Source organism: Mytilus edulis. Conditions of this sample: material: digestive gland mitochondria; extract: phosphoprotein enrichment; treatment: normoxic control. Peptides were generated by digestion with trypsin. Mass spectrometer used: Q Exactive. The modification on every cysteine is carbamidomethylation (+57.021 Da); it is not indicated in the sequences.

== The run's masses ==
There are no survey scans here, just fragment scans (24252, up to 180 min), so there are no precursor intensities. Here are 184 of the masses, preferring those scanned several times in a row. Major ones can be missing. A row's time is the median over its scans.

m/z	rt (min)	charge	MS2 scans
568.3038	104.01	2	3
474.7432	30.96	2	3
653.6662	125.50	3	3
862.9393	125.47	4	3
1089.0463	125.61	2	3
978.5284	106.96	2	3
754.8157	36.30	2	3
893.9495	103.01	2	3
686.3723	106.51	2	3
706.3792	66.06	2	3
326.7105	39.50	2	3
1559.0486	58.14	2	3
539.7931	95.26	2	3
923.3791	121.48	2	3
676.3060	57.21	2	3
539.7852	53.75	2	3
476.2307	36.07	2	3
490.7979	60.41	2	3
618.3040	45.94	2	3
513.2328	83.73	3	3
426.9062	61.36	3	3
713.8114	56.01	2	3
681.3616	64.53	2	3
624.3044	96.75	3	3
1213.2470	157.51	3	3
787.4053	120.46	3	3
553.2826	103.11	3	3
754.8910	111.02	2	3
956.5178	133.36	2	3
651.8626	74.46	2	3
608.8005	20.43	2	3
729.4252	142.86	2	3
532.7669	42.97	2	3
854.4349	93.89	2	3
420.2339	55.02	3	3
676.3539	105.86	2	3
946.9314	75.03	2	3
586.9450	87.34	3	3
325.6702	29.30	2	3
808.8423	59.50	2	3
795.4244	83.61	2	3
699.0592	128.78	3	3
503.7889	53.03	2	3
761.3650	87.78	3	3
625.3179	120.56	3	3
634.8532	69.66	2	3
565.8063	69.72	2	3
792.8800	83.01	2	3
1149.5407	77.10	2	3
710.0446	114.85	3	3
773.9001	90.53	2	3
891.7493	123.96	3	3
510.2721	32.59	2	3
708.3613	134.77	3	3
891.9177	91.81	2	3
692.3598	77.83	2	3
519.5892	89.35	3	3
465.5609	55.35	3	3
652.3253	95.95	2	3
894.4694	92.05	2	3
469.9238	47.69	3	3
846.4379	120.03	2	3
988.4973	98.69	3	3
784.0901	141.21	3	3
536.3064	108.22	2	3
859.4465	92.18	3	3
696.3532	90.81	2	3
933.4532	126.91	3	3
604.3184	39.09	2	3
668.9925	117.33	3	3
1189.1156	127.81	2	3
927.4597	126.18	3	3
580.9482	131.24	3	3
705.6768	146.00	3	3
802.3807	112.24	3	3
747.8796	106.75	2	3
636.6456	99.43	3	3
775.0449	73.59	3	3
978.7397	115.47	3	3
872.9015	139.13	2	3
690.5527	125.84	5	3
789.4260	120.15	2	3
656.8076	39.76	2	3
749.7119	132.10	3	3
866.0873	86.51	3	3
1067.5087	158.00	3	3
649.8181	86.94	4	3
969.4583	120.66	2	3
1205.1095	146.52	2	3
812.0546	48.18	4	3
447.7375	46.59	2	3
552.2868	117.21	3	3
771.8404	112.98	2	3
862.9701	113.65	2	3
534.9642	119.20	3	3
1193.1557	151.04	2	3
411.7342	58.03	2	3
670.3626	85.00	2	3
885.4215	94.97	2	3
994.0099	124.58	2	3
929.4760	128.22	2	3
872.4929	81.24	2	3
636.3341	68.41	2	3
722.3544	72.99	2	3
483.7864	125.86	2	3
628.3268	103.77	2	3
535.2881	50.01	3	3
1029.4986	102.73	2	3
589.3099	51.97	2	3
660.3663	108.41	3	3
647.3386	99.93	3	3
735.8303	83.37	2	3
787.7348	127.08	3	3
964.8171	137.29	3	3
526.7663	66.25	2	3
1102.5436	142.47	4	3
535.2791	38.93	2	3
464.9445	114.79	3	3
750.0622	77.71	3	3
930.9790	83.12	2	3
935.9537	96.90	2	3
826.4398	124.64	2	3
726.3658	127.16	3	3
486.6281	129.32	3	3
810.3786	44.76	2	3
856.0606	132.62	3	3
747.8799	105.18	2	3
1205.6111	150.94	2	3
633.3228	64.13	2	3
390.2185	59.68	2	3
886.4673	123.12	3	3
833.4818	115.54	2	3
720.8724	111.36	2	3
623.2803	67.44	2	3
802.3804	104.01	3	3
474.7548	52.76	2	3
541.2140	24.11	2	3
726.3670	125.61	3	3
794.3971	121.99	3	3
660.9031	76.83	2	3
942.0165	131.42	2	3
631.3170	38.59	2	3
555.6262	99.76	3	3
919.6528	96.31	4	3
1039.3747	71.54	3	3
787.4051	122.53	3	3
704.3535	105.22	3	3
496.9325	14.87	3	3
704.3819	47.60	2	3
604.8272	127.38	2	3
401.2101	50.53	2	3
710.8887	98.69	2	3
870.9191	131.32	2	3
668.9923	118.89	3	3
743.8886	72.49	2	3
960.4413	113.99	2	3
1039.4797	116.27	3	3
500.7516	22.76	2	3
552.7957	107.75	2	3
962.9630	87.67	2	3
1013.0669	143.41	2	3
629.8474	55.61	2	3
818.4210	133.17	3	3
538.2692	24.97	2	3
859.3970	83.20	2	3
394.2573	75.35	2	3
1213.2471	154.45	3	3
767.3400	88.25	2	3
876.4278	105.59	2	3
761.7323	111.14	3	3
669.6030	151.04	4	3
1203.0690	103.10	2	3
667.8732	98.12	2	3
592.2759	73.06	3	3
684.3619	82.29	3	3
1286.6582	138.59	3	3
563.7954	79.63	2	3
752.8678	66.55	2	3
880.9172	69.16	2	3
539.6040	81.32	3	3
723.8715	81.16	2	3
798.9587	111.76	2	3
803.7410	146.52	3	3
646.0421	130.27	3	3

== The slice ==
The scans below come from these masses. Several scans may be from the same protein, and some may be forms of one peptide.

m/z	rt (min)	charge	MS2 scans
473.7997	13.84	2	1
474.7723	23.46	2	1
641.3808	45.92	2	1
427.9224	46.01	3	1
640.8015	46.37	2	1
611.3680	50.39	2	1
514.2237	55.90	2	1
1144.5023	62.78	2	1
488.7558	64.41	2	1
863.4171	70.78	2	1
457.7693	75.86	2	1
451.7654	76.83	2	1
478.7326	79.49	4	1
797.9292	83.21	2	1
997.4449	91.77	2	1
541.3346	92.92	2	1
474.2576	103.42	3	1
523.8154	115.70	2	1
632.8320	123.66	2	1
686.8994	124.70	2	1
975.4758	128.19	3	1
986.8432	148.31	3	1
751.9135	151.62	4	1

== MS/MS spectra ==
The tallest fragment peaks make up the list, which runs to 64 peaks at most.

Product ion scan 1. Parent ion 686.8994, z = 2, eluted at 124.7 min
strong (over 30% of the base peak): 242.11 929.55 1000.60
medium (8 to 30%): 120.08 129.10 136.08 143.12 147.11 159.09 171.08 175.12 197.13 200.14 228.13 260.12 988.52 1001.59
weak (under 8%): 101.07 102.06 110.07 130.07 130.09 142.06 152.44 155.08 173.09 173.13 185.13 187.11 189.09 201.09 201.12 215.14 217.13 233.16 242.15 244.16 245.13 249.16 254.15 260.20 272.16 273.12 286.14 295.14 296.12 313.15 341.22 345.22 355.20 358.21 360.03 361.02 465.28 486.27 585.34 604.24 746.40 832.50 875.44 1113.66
Peak labels:
- 175.12: y1 +R
- 832.50: y7
- 929.55: y8 +P
- 465.28: y8^2
- 1000.60: y9 +A
- 189.09: b2 +TS
- 260.12: b3 +A
- 171.08: b2-18
- 242.11: b3-18
- 355.20: b4-18
- 185.13: AI internal
- 200.14: QV-28 internal
- 217.13: PF-28 internal
- 228.13: QV internal
- 242.15: LQ internal
- 245.13: PF internal
- 358.21: PFL internal
- 486.27: PFLQ internal
- 585.34: PFLQV internal
- 101.07: imm Q
- 120.08: imm F
Best hit: TSAIAPFLQVLGR
P(correct): 99%
Close rivals: nothing close
From: Very-long-chain (3R)-3-hydroxyacyl-CoA dehydratase (MEDL_3378, A0A8S3PYZ2)

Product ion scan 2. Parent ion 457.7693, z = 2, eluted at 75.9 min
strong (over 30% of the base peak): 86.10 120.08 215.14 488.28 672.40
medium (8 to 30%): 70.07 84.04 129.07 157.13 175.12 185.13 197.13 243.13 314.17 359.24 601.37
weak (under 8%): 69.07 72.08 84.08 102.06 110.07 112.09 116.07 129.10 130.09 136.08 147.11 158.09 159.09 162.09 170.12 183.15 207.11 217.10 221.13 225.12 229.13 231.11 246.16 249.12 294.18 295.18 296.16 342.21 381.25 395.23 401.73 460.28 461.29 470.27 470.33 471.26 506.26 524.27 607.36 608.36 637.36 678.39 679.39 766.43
Peak labels:
- 175.12: y1 +R
- 246.16: y2 +A
- 359.24: y3 +L
- 488.28: y4 +E
- 601.37: y5 +L
- 672.40: y6 +A
- 243.13: b2 +EI
- 314.17: b3 +A
- 158.09: y1-17
- 229.13: y2-17
- 342.21: y3-17
- 470.27: y4-18
- 471.26: y4-17
- 225.12: b2-18
- 296.16: b3-18
- 102.06: a1
- 215.14: a2
- 157.13: IA-28 internal
- 185.13: IA internal
- 84.04: imm E-18
- 86.10: imm L/I
- 112.09: imm R-17
Best hit: EIALELAR
P(correct): 99%
Close rivals: nothing close
From: Short-chain dehydrogenase/reductase 3 (MEDL_43176, A0A8S3TJ33)

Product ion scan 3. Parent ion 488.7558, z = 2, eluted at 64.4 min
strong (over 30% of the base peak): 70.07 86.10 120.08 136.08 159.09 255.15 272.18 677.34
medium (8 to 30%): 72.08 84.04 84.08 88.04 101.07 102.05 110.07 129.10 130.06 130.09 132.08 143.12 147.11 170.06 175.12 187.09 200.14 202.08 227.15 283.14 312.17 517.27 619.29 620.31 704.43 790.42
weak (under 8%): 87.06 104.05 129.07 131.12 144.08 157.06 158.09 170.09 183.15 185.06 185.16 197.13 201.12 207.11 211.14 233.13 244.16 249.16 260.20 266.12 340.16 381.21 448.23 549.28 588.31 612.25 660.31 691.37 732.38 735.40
Peak labels:
- 175.12: y1 +R
- 448.23: y3 +CI
- 549.28: y4 +T
- 620.31: y5 +A
- 677.34: y6 +G
- 790.42: y7 +L
- 158.09: y1-17
- 660.31: y6-17
- 272.18: a2
- 86.10: imm L/I
- 159.09: imm W
Best hit: WLGATCIR
P(correct): 99%
Close rivals: nothing close
From: Beta-glucuronidase (MEDL_20590, A0A8S3RGV3)

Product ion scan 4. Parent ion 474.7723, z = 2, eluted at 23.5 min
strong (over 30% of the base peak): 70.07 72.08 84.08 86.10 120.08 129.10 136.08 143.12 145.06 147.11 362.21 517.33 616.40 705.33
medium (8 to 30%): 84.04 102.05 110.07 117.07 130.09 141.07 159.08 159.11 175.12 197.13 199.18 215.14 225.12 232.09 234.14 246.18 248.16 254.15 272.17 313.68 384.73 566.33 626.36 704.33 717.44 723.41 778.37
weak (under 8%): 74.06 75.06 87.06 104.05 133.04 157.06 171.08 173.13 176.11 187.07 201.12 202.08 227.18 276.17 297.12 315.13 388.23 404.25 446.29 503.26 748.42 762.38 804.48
Peak labels:
- 147.11: y1 +K
- 246.18: y2 +V
- 446.29: y4 +TV
- 517.33: y5 +A
- 616.40: y6 +V
- 717.44: y7 +T
- 804.48: y8 +S
- 145.06: b2 +SG
- 232.09: b3 +S
- 129.10: y1-18
- 130.09: y1-17
- 315.13: b4-18
- 117.07: a2
- 72.08: imm V
- 74.06: imm T
- 84.08: imm K-17
Best hit: SGSTVATVVK
P(correct): 99%
Close rivals: nothing close
From: Oxysterol-binding protein (MEDL_33886, A0A8S3SNY9)

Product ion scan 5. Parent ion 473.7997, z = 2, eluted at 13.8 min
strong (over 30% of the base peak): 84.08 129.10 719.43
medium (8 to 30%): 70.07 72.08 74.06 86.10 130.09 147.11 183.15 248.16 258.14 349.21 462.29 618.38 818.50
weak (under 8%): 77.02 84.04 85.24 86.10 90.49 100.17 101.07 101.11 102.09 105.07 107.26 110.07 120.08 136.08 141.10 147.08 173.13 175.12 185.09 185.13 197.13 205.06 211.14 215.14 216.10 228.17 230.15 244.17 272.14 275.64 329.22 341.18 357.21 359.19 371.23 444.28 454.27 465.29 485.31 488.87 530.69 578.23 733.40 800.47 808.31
Peak labels:
- 147.11: y1 +K
- 248.16: y2 +T
- 349.21: y3 +T
- 462.29: y4 +I
- 618.38: y6 +GV
- 719.43: y7 +T
- 818.50: y8 +V
- 228.17: b2 +KV
- 329.22: b3 +T
- 485.31: b5 +GV
- 129.10: y1-18
- 130.09: y1-17
- 230.15: y2-18
- 444.28: y4-18
- 211.14: b2-17
- 101.11: a1
- 465.29: p-17^2
- 258.14: VTG internal
- 357.21: VTGV internal
- 371.23: TGVI internal
- 72.08: imm V
- 74.06: imm T
- 84.08: imm K-17
- 86.10: imm L/I
Best hit: KVTGVITTK
P(correct): 99%
Close rivals: nothing close
From: Oxysterol-binding protein (MEDL_33886, A0A8S3SNY9)

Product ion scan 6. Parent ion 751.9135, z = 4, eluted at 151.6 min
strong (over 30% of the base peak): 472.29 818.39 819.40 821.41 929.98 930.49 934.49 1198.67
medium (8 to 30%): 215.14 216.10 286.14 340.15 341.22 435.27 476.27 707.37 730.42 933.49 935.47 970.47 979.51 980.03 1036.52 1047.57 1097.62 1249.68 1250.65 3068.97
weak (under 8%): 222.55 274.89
Peak labels:
- 435.27: y3 +FIR
- 1097.62: y9
- 1198.67: y10 +T
- 929.98: y16^2
- 707.37: b8
- 821.41: b9 +N
- 934.49: b10 +I
- 1047.57: b11 +L
- 215.14: LT internal
- 216.10: TN internal
- 286.14: VGE internal
- 341.22: NIL internal
- 930.49: y16^2 13C
Best hit: IPPGAEAANILVGEVDFLTNHQIVAFIR
P(correct): 90%
Close rivals: nothing close
From: Uncharacterized protein (MEDL_56150, A0A8S3UP95)

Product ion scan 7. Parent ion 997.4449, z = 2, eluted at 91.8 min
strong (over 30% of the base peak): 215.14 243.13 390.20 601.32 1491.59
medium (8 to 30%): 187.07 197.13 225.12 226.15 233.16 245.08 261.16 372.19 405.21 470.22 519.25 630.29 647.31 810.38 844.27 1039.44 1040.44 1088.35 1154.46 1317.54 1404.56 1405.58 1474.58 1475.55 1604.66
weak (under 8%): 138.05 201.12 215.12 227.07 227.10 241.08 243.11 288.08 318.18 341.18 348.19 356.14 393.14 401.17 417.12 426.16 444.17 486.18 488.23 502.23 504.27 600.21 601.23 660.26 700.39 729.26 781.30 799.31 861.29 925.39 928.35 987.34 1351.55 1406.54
Peak labels:
- 261.16: y2 +NK
- 318.18: y3 +G
- 405.21: y4 +S
- 519.25: y5 +N
- 647.31: y6 +Q
- 810.38: y7 +Y
- 925.39: y8 +D
- 1039.44: y9 +N
- 1154.46: y10 +D
- 1317.54: y11 +Y
- 1404.56: y12 +S
- 1491.59: y13 +S
- 243.13: b2 +EL
- 390.20: b3 +F
- 502.23: y5-17
- 630.29: y6-17
- 1474.58: y13-17
- 225.12: b2-18
- 372.19: b3-18
- 215.14: a2
- 201.12: IS internal
- 243.11: QN internal
- 348.19: FIS internal
- 393.14: YDN internal
- 1405.58: y12 13C
Best hit: ELFISSYDNDYQNSGNK
P(correct): 99%
Close rivals: nothing close
From: Uncharacterized protein (MEDL_28858, A0A8S3S6W9)

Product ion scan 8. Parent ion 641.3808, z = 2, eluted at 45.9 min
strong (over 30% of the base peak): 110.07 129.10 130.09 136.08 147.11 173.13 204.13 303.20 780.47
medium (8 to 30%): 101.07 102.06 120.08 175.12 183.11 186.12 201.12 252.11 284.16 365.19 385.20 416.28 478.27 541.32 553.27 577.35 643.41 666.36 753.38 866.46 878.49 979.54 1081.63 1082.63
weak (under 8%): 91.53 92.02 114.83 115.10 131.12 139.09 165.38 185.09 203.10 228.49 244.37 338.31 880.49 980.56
Peak labels:
- 147.11: y1 +K
- 204.13: y2 +G
- 303.20: y3 +V
- 416.28: y4 +I
- 643.41: y6 +NI
- 780.47: y7 +H
- 1081.63: y10 +TTV
- 541.32: y10^2
- 201.12: b2 +VT
- 753.38: b7
- 866.46: b8 +I
- 979.54: b9 +I
- 129.10: y1-18
- 130.09: y1-17
- 186.12: y2-18
- 183.11: b2-18
- 284.16: b3-18
- 385.20: b4-18
- 173.13: a2
- 185.09: TT-18 internal
- 203.10: TT internal
- 252.11: HN internal
- 365.19: HNI internal
- 478.27: HNII internal
- 110.07: imm H
- 1082.63: y10 13C
Best hit: VTTTVHNIIVGK
P(correct): 99%
Close rivals: nothing close
From: Oxysterol-binding protein (MEDL_33886, A0A8S3SNY9)

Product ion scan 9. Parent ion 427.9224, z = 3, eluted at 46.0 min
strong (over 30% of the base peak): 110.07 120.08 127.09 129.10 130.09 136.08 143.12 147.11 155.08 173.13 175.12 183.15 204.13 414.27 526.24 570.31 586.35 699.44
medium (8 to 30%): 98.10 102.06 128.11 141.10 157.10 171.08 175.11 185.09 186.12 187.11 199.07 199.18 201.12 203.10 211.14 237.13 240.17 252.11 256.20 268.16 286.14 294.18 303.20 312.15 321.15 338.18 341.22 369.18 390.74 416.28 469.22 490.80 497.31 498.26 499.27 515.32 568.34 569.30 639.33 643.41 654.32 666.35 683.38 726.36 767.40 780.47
Same neutral mass as scan 8, at another charge and at about the same time. The peaks in common include scan 8's b2, y1, y2, y3, y4, y6 and y7.
Peak labels:
- 147.11: y1 +K
- 204.13: y2 +G
- 303.20: y3 +V
- 416.28: y4 +I
- 643.41: y6 +NI
- 780.47: y7 +H
- 390.74: y7^2
- 490.80: y9^2 +TV
- 201.12: b2 +VT
- 129.10: y1-18
- 130.09: y1-17
- 186.12: y2-18
- 187.11: y2-17
- 173.13: a2
- 338.18: TVH internal
- 341.22: NII internal
- 110.07: imm H
Best hit: VTTTVHNIIVGK
P(correct): 99%
Close rivals: nothing close
From: Oxysterol-binding protein (MEDL_33886, A0A8S3SNY9)

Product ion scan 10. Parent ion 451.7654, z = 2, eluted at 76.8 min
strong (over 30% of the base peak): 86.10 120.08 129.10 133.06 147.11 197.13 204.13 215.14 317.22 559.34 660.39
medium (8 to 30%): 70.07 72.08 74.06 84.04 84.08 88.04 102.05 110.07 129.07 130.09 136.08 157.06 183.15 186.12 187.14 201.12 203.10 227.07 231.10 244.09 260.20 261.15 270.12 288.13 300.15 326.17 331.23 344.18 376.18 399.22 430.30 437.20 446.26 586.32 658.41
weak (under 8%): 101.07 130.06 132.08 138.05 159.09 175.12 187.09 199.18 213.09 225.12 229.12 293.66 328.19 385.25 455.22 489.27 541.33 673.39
Peak labels:
- 147.11: y1 +K
- 204.13: y2 +G
- 317.22: y3 +L
- 430.30: y4 +L
- 559.34: y5 +E
- 660.39: y6 +T
- 344.18: b3 +EIT
- 129.10: y1-18
- 130.09: y1-17
- 186.12: y2-18
- 541.33: y5-18
- 225.12: b2-18
- 326.17: b3-18
- 455.22: b4-18
- 102.05: a1
- 215.14: a2
- 74.06: imm T
- 84.04: imm E-18
- 84.08: imm K-17
- 86.10: imm L/I
Best hit: EITELLGK
P(correct): 99%
Close rivals: nothing close
From: Uncharacterized protein (MEDL_28858, A0A8S3S6W9)

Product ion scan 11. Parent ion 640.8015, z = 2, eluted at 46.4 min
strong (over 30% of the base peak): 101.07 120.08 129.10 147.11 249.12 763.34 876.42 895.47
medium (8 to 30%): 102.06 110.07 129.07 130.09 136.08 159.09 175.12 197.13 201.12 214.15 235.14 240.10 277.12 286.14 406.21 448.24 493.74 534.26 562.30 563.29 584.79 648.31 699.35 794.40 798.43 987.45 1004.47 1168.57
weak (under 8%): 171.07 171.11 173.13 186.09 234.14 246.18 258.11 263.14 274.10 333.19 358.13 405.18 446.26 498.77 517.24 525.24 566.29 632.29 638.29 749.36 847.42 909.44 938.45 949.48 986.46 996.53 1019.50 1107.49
Peak labels:
- 147.11: y1 +K
- 246.18: y2 +V
- 406.21: y3 +C
- 648.31: y5 +NQ
- 763.34: y6 +D
- 876.42: y7 +I
- 1004.47: y8 +Q
- 277.12: b2 +FE
- 405.18: b3 +Q
- 129.10: y1-18
- 130.09: y1-17
- 517.24: y4-17
- 986.46: y8-18
- 987.45: y8-17
- 493.74: y8-18^2
- 249.12: a2
- 632.29: p-17^2
- 240.10: EQ-18 internal
- 258.11: EQ internal
- 358.13: DNQ internal
- 101.07: imm Q
- 102.06: imm E
- 120.08: imm F
Best hit: FEQIDNQCVK
P(correct): 99%
Close rivals: nothing close
From: Uncharacterized protein (MEDL_28858, A0A8S3S6W9)
Probably mixed in: IGDTPVHSAAWK/2 at m/z 641.33, with b2 171.11, b3 286.14, y2 333.19, y5 562.30, y6 699.35, y7 798.43, y8 895.47, b10 949.48, y9 996.53, y11 1168.57

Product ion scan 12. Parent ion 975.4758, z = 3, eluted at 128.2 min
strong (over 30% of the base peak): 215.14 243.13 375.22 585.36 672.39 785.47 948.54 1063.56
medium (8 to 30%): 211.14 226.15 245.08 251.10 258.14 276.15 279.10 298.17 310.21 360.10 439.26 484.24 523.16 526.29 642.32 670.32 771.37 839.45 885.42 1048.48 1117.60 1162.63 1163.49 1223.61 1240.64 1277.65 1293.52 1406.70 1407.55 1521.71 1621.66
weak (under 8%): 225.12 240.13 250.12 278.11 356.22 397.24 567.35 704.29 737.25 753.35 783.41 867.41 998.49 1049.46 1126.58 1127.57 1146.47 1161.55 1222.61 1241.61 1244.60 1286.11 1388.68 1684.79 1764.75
Peak labels:
- 276.15: y2 +EK
- 375.22: y3 +V
- 585.36: y5 +PI
- 672.39: y6 +S
- 785.47: y7 +L
- 948.54: y8 +Y
- 1063.56: y9 +D
- 1162.63: y10 +V
- 1277.65: y11 +D
- 1406.70: y12 +E
- 1684.79: y14 +YD
- 243.13: b2 +EI
- 356.22: b3 +L
- 839.45: b7
- 1126.58: b9 +WT
- 258.14: y2-18
- 567.35: y5-18
- 1388.68: y12-18
- 225.12: b2-18
- 1222.61: b10-18
- 215.14: a2
- 211.14: LP internal
- 226.15: PK internal
- 245.08: DE internal
- 250.12: NY-28 internal
- 251.10: YD-28 internal
- 278.11: NY internal
- 279.10: YD internal
- 298.17: LSP internal
- 310.21: PIV internal
- 360.10: DED internal
- 397.24: SPIV internal
- 439.26: PIVE internal
- 484.24: PKEE internal
- 523.16: YDED internal
- 670.32: PKEEW internal
- 771.37: PKEEWT internal
Best hit: EILPKEEWTNYDEDVDYLSPIVEK
P(correct): 99%
Close rivals: nothing close
From: Cytochrome b-c1 complex subunit 7 (C3S6, B6CMN2)

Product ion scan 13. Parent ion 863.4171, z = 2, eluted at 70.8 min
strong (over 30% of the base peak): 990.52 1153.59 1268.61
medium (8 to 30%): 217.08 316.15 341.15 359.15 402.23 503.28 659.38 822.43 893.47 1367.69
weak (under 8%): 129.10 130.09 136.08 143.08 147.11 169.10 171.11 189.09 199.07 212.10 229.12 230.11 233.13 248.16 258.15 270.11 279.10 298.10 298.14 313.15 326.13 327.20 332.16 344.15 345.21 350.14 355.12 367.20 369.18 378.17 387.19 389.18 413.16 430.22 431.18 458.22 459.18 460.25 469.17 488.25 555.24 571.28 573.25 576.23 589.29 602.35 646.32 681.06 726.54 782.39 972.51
Peak labels:
- 147.11: y1 +K
- 248.16: y2 +T
- 345.21: y3 +P
- 402.23: y4 +G
- 503.28: y5 +T
- 602.35: y6 +V
- 659.38: y7 +G
- 822.43: y8 +Y
- 893.47: y9 +A
- 990.52: y10 +P
- 1153.59: y11 +Y
- 1268.61: y12 +D
- 1367.69: y13 +V
- 143.08: b2 +AA
- 230.11: b3 +S
- 359.15: b4 +E
- 458.22: b5 +V
- 573.25: b6 +D
- 129.10: y1-18
- 130.09: y1-17
- 327.20: y3-18
- 972.51: y10-18
- 212.10: b3-18
- 341.15: b4-18
- 555.24: b6-18
- 169.10: PA internal
- 189.09: SE-28 internal
- 199.07: SE-18 internal
- 217.08: SE internal
- 229.12: EV internal
- 258.15: GVT internal
- 279.10: DY internal
- 298.14: SEV-18 internal
- 316.15: SEV internal
- 326.13: EVD-18 internal
- 332.16: YPA internal
- 344.15: EVD internal
- 378.17: VDY internal
- 387.19: ASEV internal
- 389.18: PAYG internal
- 431.18: SEVD internal
- 488.25: PAYGV internal
- 589.29: PAYGVT internal
- 136.08: imm Y
Best hit: AASEVDYPAYGVTGPTK
P(correct): 99%
Close rivals: nothing close
From: Neural proliferation differentiation and control protein 1 (MEDL_7891, A0A8S3QCA6)

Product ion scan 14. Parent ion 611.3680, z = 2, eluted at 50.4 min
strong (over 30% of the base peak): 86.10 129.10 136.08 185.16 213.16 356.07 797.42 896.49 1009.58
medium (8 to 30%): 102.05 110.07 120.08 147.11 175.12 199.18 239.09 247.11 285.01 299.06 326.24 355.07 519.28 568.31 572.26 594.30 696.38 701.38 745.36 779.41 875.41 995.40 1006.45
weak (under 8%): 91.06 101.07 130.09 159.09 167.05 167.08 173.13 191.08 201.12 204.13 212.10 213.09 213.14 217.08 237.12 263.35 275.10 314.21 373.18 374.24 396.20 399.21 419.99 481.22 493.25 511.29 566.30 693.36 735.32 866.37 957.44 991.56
Peak labels:
- 147.11: y1 +K
- 204.13: y2 +G
- 374.24: y4 +GI
- 511.29: y5 +H
- 568.31: y6 +G
- 696.38: y8 +GA
- 797.42: y9 +T
- 399.21: y9^2
- 896.49: y10 +V
- 1009.58: y11 +L
- 213.16: b2 +IV
- 326.24: b3 +L
- 129.10: y1-18
- 130.09: y1-17
- 779.41: y9-18
- 991.56: y11-18
- 185.16: a2
- 173.13: VT-28 internal
- 201.12: VT internal
- 314.21: LVT internal
- 86.10: imm L/I
- 110.07: imm H
Best hit: IVLVTGAGHGIGK
P(correct): 99%
Close rivals: nothing close
From: Short-chain dehydrogenase/reductase 3 (MEDL_43176, A0A8S3TJ33)

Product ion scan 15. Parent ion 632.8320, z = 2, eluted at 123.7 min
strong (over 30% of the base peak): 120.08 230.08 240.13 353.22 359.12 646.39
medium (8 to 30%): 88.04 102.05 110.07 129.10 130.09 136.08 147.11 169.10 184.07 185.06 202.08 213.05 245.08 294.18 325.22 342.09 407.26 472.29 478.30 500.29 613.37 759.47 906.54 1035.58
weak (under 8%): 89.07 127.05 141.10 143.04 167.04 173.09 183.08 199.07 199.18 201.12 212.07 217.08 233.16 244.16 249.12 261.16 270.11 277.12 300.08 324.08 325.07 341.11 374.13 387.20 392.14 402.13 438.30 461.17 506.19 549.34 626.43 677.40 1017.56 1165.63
Peak labels:
- 147.11: y1 +K
- 294.18: y2 +F
- 407.26: y3 +L
- 478.30: y4 +A
- 549.34: y5 +A
- 646.39: y6 +P
- 759.47: y7 +L
- 906.54: y8 +F
- 1035.58: y9 +E
- 230.08: b2 +ND
- 359.12: b3 +E
- 506.19: b4 +F
- 129.10: y1-18
- 130.09: y1-17
- 212.07: b2-18
- 213.05: b2-17
- 341.11: b3-18
- 342.09: b3-17
- 202.08: a2
- 141.10: PA-28 internal
- 169.10: PA internal
- 217.08: DE-28 internal
- 233.16: FL-28 internal
- 240.13: PAA internal
- 245.08: DE internal
- 249.12: EF-28 internal
- 261.16: FL internal
- 277.12: EF internal
- 353.22: LPAA internal
- 374.13: DEF-18 internal
- 392.14: DEF internal
- 500.29: PAALF internal
- 88.04: imm D
- 102.05: imm E
- 120.08: imm F
Best hit: NDEFLPAALFK
P(correct): 99%
Close rivals: nothing close
From: TMBIM6 (MEDL_43497, A0A8S3TB11)

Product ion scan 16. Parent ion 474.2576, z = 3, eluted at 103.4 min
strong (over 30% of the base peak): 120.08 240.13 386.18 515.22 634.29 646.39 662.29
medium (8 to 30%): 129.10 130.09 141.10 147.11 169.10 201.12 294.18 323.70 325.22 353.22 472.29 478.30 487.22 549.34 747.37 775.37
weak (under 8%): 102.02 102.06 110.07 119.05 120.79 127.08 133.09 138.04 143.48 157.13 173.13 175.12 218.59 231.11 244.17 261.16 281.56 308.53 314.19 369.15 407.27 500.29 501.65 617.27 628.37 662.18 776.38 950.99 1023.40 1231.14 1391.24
Relative to scan 15, the neutral mass is about 156.10 Da heavier. The peaks in common include scan 15's y1, y2, y3, y4, y5 and y6. Moved by the same mass: scan 15's b2 to 386.18 (b3 here), b3 to 515.22 (b4 here), b4 to 662.29 (b5 here).
Peak labels:
- 147.11: y1 +K
- 294.18: y2 +F
- 407.27: y3 +L
- 478.30: y4 +A
- 549.34: y5 +A
- 646.39: y6 +P
- 323.70: y6^2
- 386.18: b3 +RND
- 515.22: b4 +E
- 662.29: b5 +F
- 775.37: b6 +L
- 129.10: y1-18
- 130.09: y1-17
- 369.15: b3-17
- 487.22: a4
- 634.29: a5
- 747.37: a6
- 141.10: PA-28 internal
- 169.10: PA internal
- 240.13: PAA internal
- 261.16: FL internal
- 353.22: LPAA internal
- 500.29: PAALF internal
- 102.06: imm E
- 120.08: imm F
Best hit: RNDEFLPAALFK
P(correct): 99%
Close rivals: nothing close
From: TMBIM6 (MEDL_43497, A0A8S3TB11)

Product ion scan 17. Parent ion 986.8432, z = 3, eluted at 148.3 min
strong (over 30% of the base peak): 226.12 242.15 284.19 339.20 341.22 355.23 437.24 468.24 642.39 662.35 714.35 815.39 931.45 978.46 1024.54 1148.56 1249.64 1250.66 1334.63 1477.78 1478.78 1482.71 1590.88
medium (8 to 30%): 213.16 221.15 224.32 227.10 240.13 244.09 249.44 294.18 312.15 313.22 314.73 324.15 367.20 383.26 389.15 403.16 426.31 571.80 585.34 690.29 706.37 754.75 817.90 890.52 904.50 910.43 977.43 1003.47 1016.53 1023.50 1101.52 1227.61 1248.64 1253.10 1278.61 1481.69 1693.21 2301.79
Peak labels:
- 294.18: y2 +FK
- 714.35: y6
- 815.39: y7 +T
- 978.46: y8 +Y
- 1148.56: y10 +GL
- 1334.63: y12 +GE
- 1481.69: y13 +F
- 284.19: b3 +GLL
- 383.26: b4 +V
- 890.52: b9
- 242.15: GAL internal
- 244.09: GEG internal
- 324.15: PPE internal
- 437.24: PPEI internal
- 1482.71: y13 13C
Best hit: GLLVAPPEIPM[+15.9949]TGALFGEGLYTSDAFFK with an M+1 precursor
P(correct): 90%
Close rivals: nothing close
From: Poly [ADP-ribose] polymerase (MEDL_31189, A0A8S3S8Y7)

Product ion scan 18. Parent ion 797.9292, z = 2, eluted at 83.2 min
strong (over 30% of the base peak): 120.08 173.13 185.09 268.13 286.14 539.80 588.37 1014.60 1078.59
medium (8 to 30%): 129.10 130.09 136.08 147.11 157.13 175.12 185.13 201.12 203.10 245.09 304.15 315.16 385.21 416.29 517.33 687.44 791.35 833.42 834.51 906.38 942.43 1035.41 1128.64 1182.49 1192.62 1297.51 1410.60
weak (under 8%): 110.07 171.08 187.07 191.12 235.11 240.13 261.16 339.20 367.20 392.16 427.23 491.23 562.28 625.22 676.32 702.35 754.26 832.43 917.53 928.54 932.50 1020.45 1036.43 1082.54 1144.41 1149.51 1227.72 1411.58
Peak labels:
- 147.11: y1 +K
- 416.29: y4 +GLV
- 517.33: y5 +T
- 588.37: y6 +A
- 687.44: y7 +V
- 834.51: y8 +F
- 1078.59: y10 +PM[+15.9949]
- 539.80: y10^2
- 203.10: b2 +TT
- 304.15: b3 +T
- 129.10: y1-18
- 130.09: y1-17
- 1014.60: y10-64
- 1128.64: y11-64
- 185.09: b2-18
- 286.14: b3-18
- 385.21: b4-18
- 173.13: TV-28 internal
- 201.12: TV internal
- 245.09: PM[+15.9949] internal
- 315.16: TVN internal
- 392.16: PM[+15.9949]F internal
- 491.23: PM[+15.9949]FV internal
- 120.08: imm F
Best hit: TTTVNPM[+15.9949]FVATGLVK
P(correct): 99%
Close rivals: nothing close
From: Short-chain dehydrogenase/reductase 3 (MEDL_43176, A0A8S3TJ33)
Probably mixed in: AILDFEDDDEEKR/2 at m/z 797.87, with y1 175.12, b2 185.13, y5 676.32, y6 791.35, y7 906.38, y9 1182.49, y10 1297.51, y11 1410.60

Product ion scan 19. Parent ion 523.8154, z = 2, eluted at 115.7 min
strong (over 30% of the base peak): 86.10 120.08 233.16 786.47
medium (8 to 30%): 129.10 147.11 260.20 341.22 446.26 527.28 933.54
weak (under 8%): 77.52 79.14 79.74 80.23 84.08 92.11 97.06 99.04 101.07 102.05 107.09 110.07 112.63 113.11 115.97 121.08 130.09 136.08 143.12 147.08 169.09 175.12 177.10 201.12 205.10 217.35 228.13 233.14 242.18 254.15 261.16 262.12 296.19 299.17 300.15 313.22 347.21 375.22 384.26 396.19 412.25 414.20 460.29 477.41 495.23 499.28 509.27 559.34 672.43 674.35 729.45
Peak labels:
- 147.11: y1 +K
- 260.20: y2 +I
- 375.22: y3 +D
- 446.26: y4 +A
- 559.34: y5 +I
- 672.43: y6 +L
- 729.45: y7 +G
- 786.47: y8 +G
- 933.54: y9 +F
- 261.16: b2 +LF
- 129.10: y1-18
- 130.09: y1-17
- 242.18: y2-18
- 233.16: a2
- 177.10: FG-28 internal
- 205.10: FG internal
- 228.13: GGL internal
- 262.12: FGG internal
- 300.15: IAD internal
- 341.22: GGLI internal
- 84.08: imm K-17
- 86.10: imm L/I
- 120.08: imm F
Best hit: LFGGLIADIK
P(correct): 99%
Close rivals: nothing close
From: Uncharacterized protein (MEDL_56150, A0A8S3UP95)

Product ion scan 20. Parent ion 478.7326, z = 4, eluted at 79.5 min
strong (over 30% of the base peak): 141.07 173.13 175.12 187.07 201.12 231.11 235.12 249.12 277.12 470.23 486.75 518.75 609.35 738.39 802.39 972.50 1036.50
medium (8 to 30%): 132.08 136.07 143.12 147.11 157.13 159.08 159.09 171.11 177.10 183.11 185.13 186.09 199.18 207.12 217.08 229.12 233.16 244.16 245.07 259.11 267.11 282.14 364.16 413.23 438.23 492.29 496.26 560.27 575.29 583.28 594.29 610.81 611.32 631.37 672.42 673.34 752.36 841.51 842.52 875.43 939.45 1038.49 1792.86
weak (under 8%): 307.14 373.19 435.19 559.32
Peak labels:
- 175.12: y1 +R
- 413.23: y3 +TH
- 560.27: y4 +M[+15.9949]
- 673.34: y5 +I
- 802.39: y6 +E
- 939.45: y7 +H
- 470.23: y7^2
- 1036.50: y8 +P
- 518.75: y8^2
- 575.29: y9^2 +L
- 610.81: y10^2 +A
- 187.07: b2 +AD
- 496.26: y4-64
- 609.35: y5-64
- 738.39: y6-64
- 438.23: y7-64^2
- 972.50: y8-64
- 486.75: y8-64^2
- 159.08: a2
- 364.16: PHE internal
Best hit: ADEFEVALPHEIM[+15.9949]THR with an M+1 precursor
P(correct): 99%
Close rivals: nothing close
From: Oxysterol-binding protein (MEDL_33886, A0A8S3SNY9)

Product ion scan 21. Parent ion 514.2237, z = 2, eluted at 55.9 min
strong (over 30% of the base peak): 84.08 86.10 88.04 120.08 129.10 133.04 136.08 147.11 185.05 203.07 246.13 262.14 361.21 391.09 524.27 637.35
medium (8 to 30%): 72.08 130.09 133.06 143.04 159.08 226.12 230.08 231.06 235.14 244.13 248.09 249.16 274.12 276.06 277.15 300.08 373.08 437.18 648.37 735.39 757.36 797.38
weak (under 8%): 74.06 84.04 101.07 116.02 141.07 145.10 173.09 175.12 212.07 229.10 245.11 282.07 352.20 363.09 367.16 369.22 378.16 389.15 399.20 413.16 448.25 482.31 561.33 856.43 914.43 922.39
Peak labels:
- 147.11: y1 +K
- 262.14: y2 +D
- 361.21: y3 +V
- 524.27: y4 +Y
- 637.35: y5 +L
- 797.38: y6 +C
- 399.20: y6^2
- 231.06: b2 +DD
- 391.09: b3 +C
- 129.10: y1-18
- 130.09: y1-17
- 244.13: y2-18
- 245.11: y2-17
- 373.08: b3-18
- 88.04: a1
- 203.07: a2
- 363.09: a3
- 246.13: CL-28 internal
- 249.16: LY-28 internal
- 274.12: CL internal
- 276.06: DC internal
- 277.15: LY internal
- 378.16: YVD internal
- 389.15: DCL internal
- 437.18: CLY internal
- 72.08: imm V
- 84.08: imm K-17
- 86.10: imm L/I
- 133.04: imm C(cam)
- 136.08: imm Y
Best hit: DDCLYVDK
P(correct): 99%
Close rivals: nothing close
From: Cytochrome b-c1 complex subunit 7 (C3S6, B6CMN2)

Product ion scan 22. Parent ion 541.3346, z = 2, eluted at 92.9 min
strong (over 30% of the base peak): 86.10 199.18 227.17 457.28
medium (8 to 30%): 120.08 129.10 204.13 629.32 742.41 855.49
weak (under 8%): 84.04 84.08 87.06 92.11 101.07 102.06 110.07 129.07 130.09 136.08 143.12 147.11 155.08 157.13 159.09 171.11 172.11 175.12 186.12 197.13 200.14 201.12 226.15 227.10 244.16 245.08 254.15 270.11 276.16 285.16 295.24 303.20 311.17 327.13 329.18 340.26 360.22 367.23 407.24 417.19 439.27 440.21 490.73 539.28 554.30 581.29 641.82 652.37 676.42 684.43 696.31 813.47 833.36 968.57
Peak labels:
- 147.11: y1 +K
- 204.13: y2 +G
- 303.20: y3 +V
- 360.22: y4 +G
- 457.28: y5 +P
- 629.32: y7 +GD
- 742.41: y8 +L
- 855.49: y9 +L
- 968.57: y10 +L
- 227.17: b2 +IL
- 340.26: b3 +L
- 129.10: y1-18
- 130.09: y1-17
- 186.12: y2-18
- 199.18: a2
- 143.12: LG-28 internal
- 155.08: PG internal
- 171.11: LG internal
- 254.15: PGV internal
- 270.11: GDP internal
- 311.17: PGVG internal
- 84.08: imm K-17
- 86.10: imm L/I
Best hit: ILLLGDPGVGK
P(correct): 99%
Close rivals: nothing close
From: RHOT1 (MEDL_9871, A0A8S3QMG6)

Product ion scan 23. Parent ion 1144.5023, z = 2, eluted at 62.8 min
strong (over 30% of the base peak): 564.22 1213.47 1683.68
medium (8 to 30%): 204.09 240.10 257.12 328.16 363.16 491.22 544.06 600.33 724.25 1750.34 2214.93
Peak labels:
- 564.22: y4
- 724.25: y5 +C
- 1213.47: y10
- 1683.68: y15
- 363.16: b3 +YAQ
- 491.22: b4 +Q
- 257.12: QQ internal
- 328.16: AQQ internal
Best hit: YAQQLPSNTAPAGYTCPCCK with an M+1 precursor
P(correct): 90%
Close rivals: nothing close
From: Zinc finger protein-like 1,Zinc finger protein-like 1 homolog (MEDL_53129, A0A8S3UBA1)

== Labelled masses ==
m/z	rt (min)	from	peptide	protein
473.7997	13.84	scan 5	KVTGVITTK	Oxysterol-binding protein (A0A8S3SNY9)
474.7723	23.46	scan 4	SGSTVATVVK	Oxysterol-binding protein (A0A8S3SNY9)
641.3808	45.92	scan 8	VTTTVHNIIVGK	Oxysterol-binding protein (A0A8S3SNY9)
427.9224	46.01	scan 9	VTTTVHNIIVGK	Oxysterol-binding protein (A0A8S3SNY9)
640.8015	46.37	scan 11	FEQIDNQCVK	Uncharacterized protein (A0A8S3S6W9)
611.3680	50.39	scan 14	IVLVTGAGHGIGK	Short-chain dehydrogenase/reductase 3 (A0A8S3TJ33)
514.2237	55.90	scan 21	DDCLYVDK	C3S6
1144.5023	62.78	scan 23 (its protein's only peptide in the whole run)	YAQQLPSNTAPAGYTCPCCK with an M+1 precursor	Zinc finger protein-like 1,Zinc finger protein-like 1 homolog (A0A8S3UBA1) (rests on one peptide)
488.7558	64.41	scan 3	WLGATCIR	Beta-glucuronidase (A0A8S3RGV3)
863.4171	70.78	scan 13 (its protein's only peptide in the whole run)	AASEVDYPAYGVTGPTK	Neural proliferation differentiation and control protein 1 (A0A8S3QCA6) (rests on one peptide)
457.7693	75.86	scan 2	EIALELAR	Short-chain dehydrogenase/reductase 3 (A0A8S3TJ33)
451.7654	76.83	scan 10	EITELLGK	Uncharacterized protein (A0A8S3S6W9)
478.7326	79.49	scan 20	ADEFEVALPHEIM[+15.9949]THR with an M+1 precursor	Oxysterol-binding protein (A0A8S3SNY9)
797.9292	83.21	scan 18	TTTVNPM[+15.9949]FVATGLVK	Short-chain dehydrogenase/reductase 3 (A0A8S3TJ33)
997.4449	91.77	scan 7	ELFISSYDNDYQNSGNK	Uncharacterized protein (A0A8S3S6W9)
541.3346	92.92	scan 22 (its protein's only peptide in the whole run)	ILLLGDPGVGK	RHOT1 (A0A8S3QMG6) (rests on one peptide)
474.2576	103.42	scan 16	RNDEFLPAALFK	TMBIM6 (A0A8S3TB11)
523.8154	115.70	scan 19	LFGGLIADIK	Uncharacterized protein (A0A8S3UP95)
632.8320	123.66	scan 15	NDEFLPAALFK	TMBIM6 (A0A8S3TB11)
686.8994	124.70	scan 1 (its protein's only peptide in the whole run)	TSAIAPFLQVLGR	Very-long-chain (3R)-3-hydroxyacyl-CoA dehydratase (A0A8S3PYZ2) (rests on one peptide)
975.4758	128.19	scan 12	EILPKEEWTNYDEDVDYLSPIVEK	C3S6
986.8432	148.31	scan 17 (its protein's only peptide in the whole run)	GLLVAPPEIPM[+15.9949]TGALFGEGLYTSDAFFK with an M+1 precursor	Poly [ADP-ribose] polymerase (A0A8S3S8Y7) (rests on one peptide)
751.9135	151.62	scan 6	IPPGAEAANILVGEVDFLTNHQIVAFIR	Uncharacterized protein (A0A8S3UP95)

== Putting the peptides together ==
- Scans 2, 14 and 18: 3 peptides of Short-chain dehydrogenase/reductase 3 (MEDL_43176, A0A8S3TJ33). These scans cover residues 43-63 and 218-232 of its 297 residues.
- Scans 4, 5, 8, 9 and 20: 4 peptides of Oxysterol-binding protein (MEDL_33886, A0A8S3SNY9). These scans cover residues 273-288, 334-343, 545-556 and 593-601 of its 771 residues.
- Scans 6 and 19: 2 peptides of Uncharacterized protein (MEDL_56150, A0A8S3UP95). These scans cover residues 4-31 and 139-148 of its 208 residues.
- Scans 7, 10 and 11: 3 peptides of Uncharacterized protein (MEDL_28858, A0A8S3S6W9). These scans cover residues 32-39, 145-161 and 241-250 of its 401 residues.
- Scans 12 and 21: 2 peptides of Cytochrome b-c1 complex subunit 7 (C3S6, B6CMN2). These scans cover residues 29-36 and 68-91 of its 130 residues.
- Scans 15 and 16: 2 peptides of TMBIM6 (MEDL_43497, A0A8S3TB11). These scans cover residues 7-18 of its 218 residues.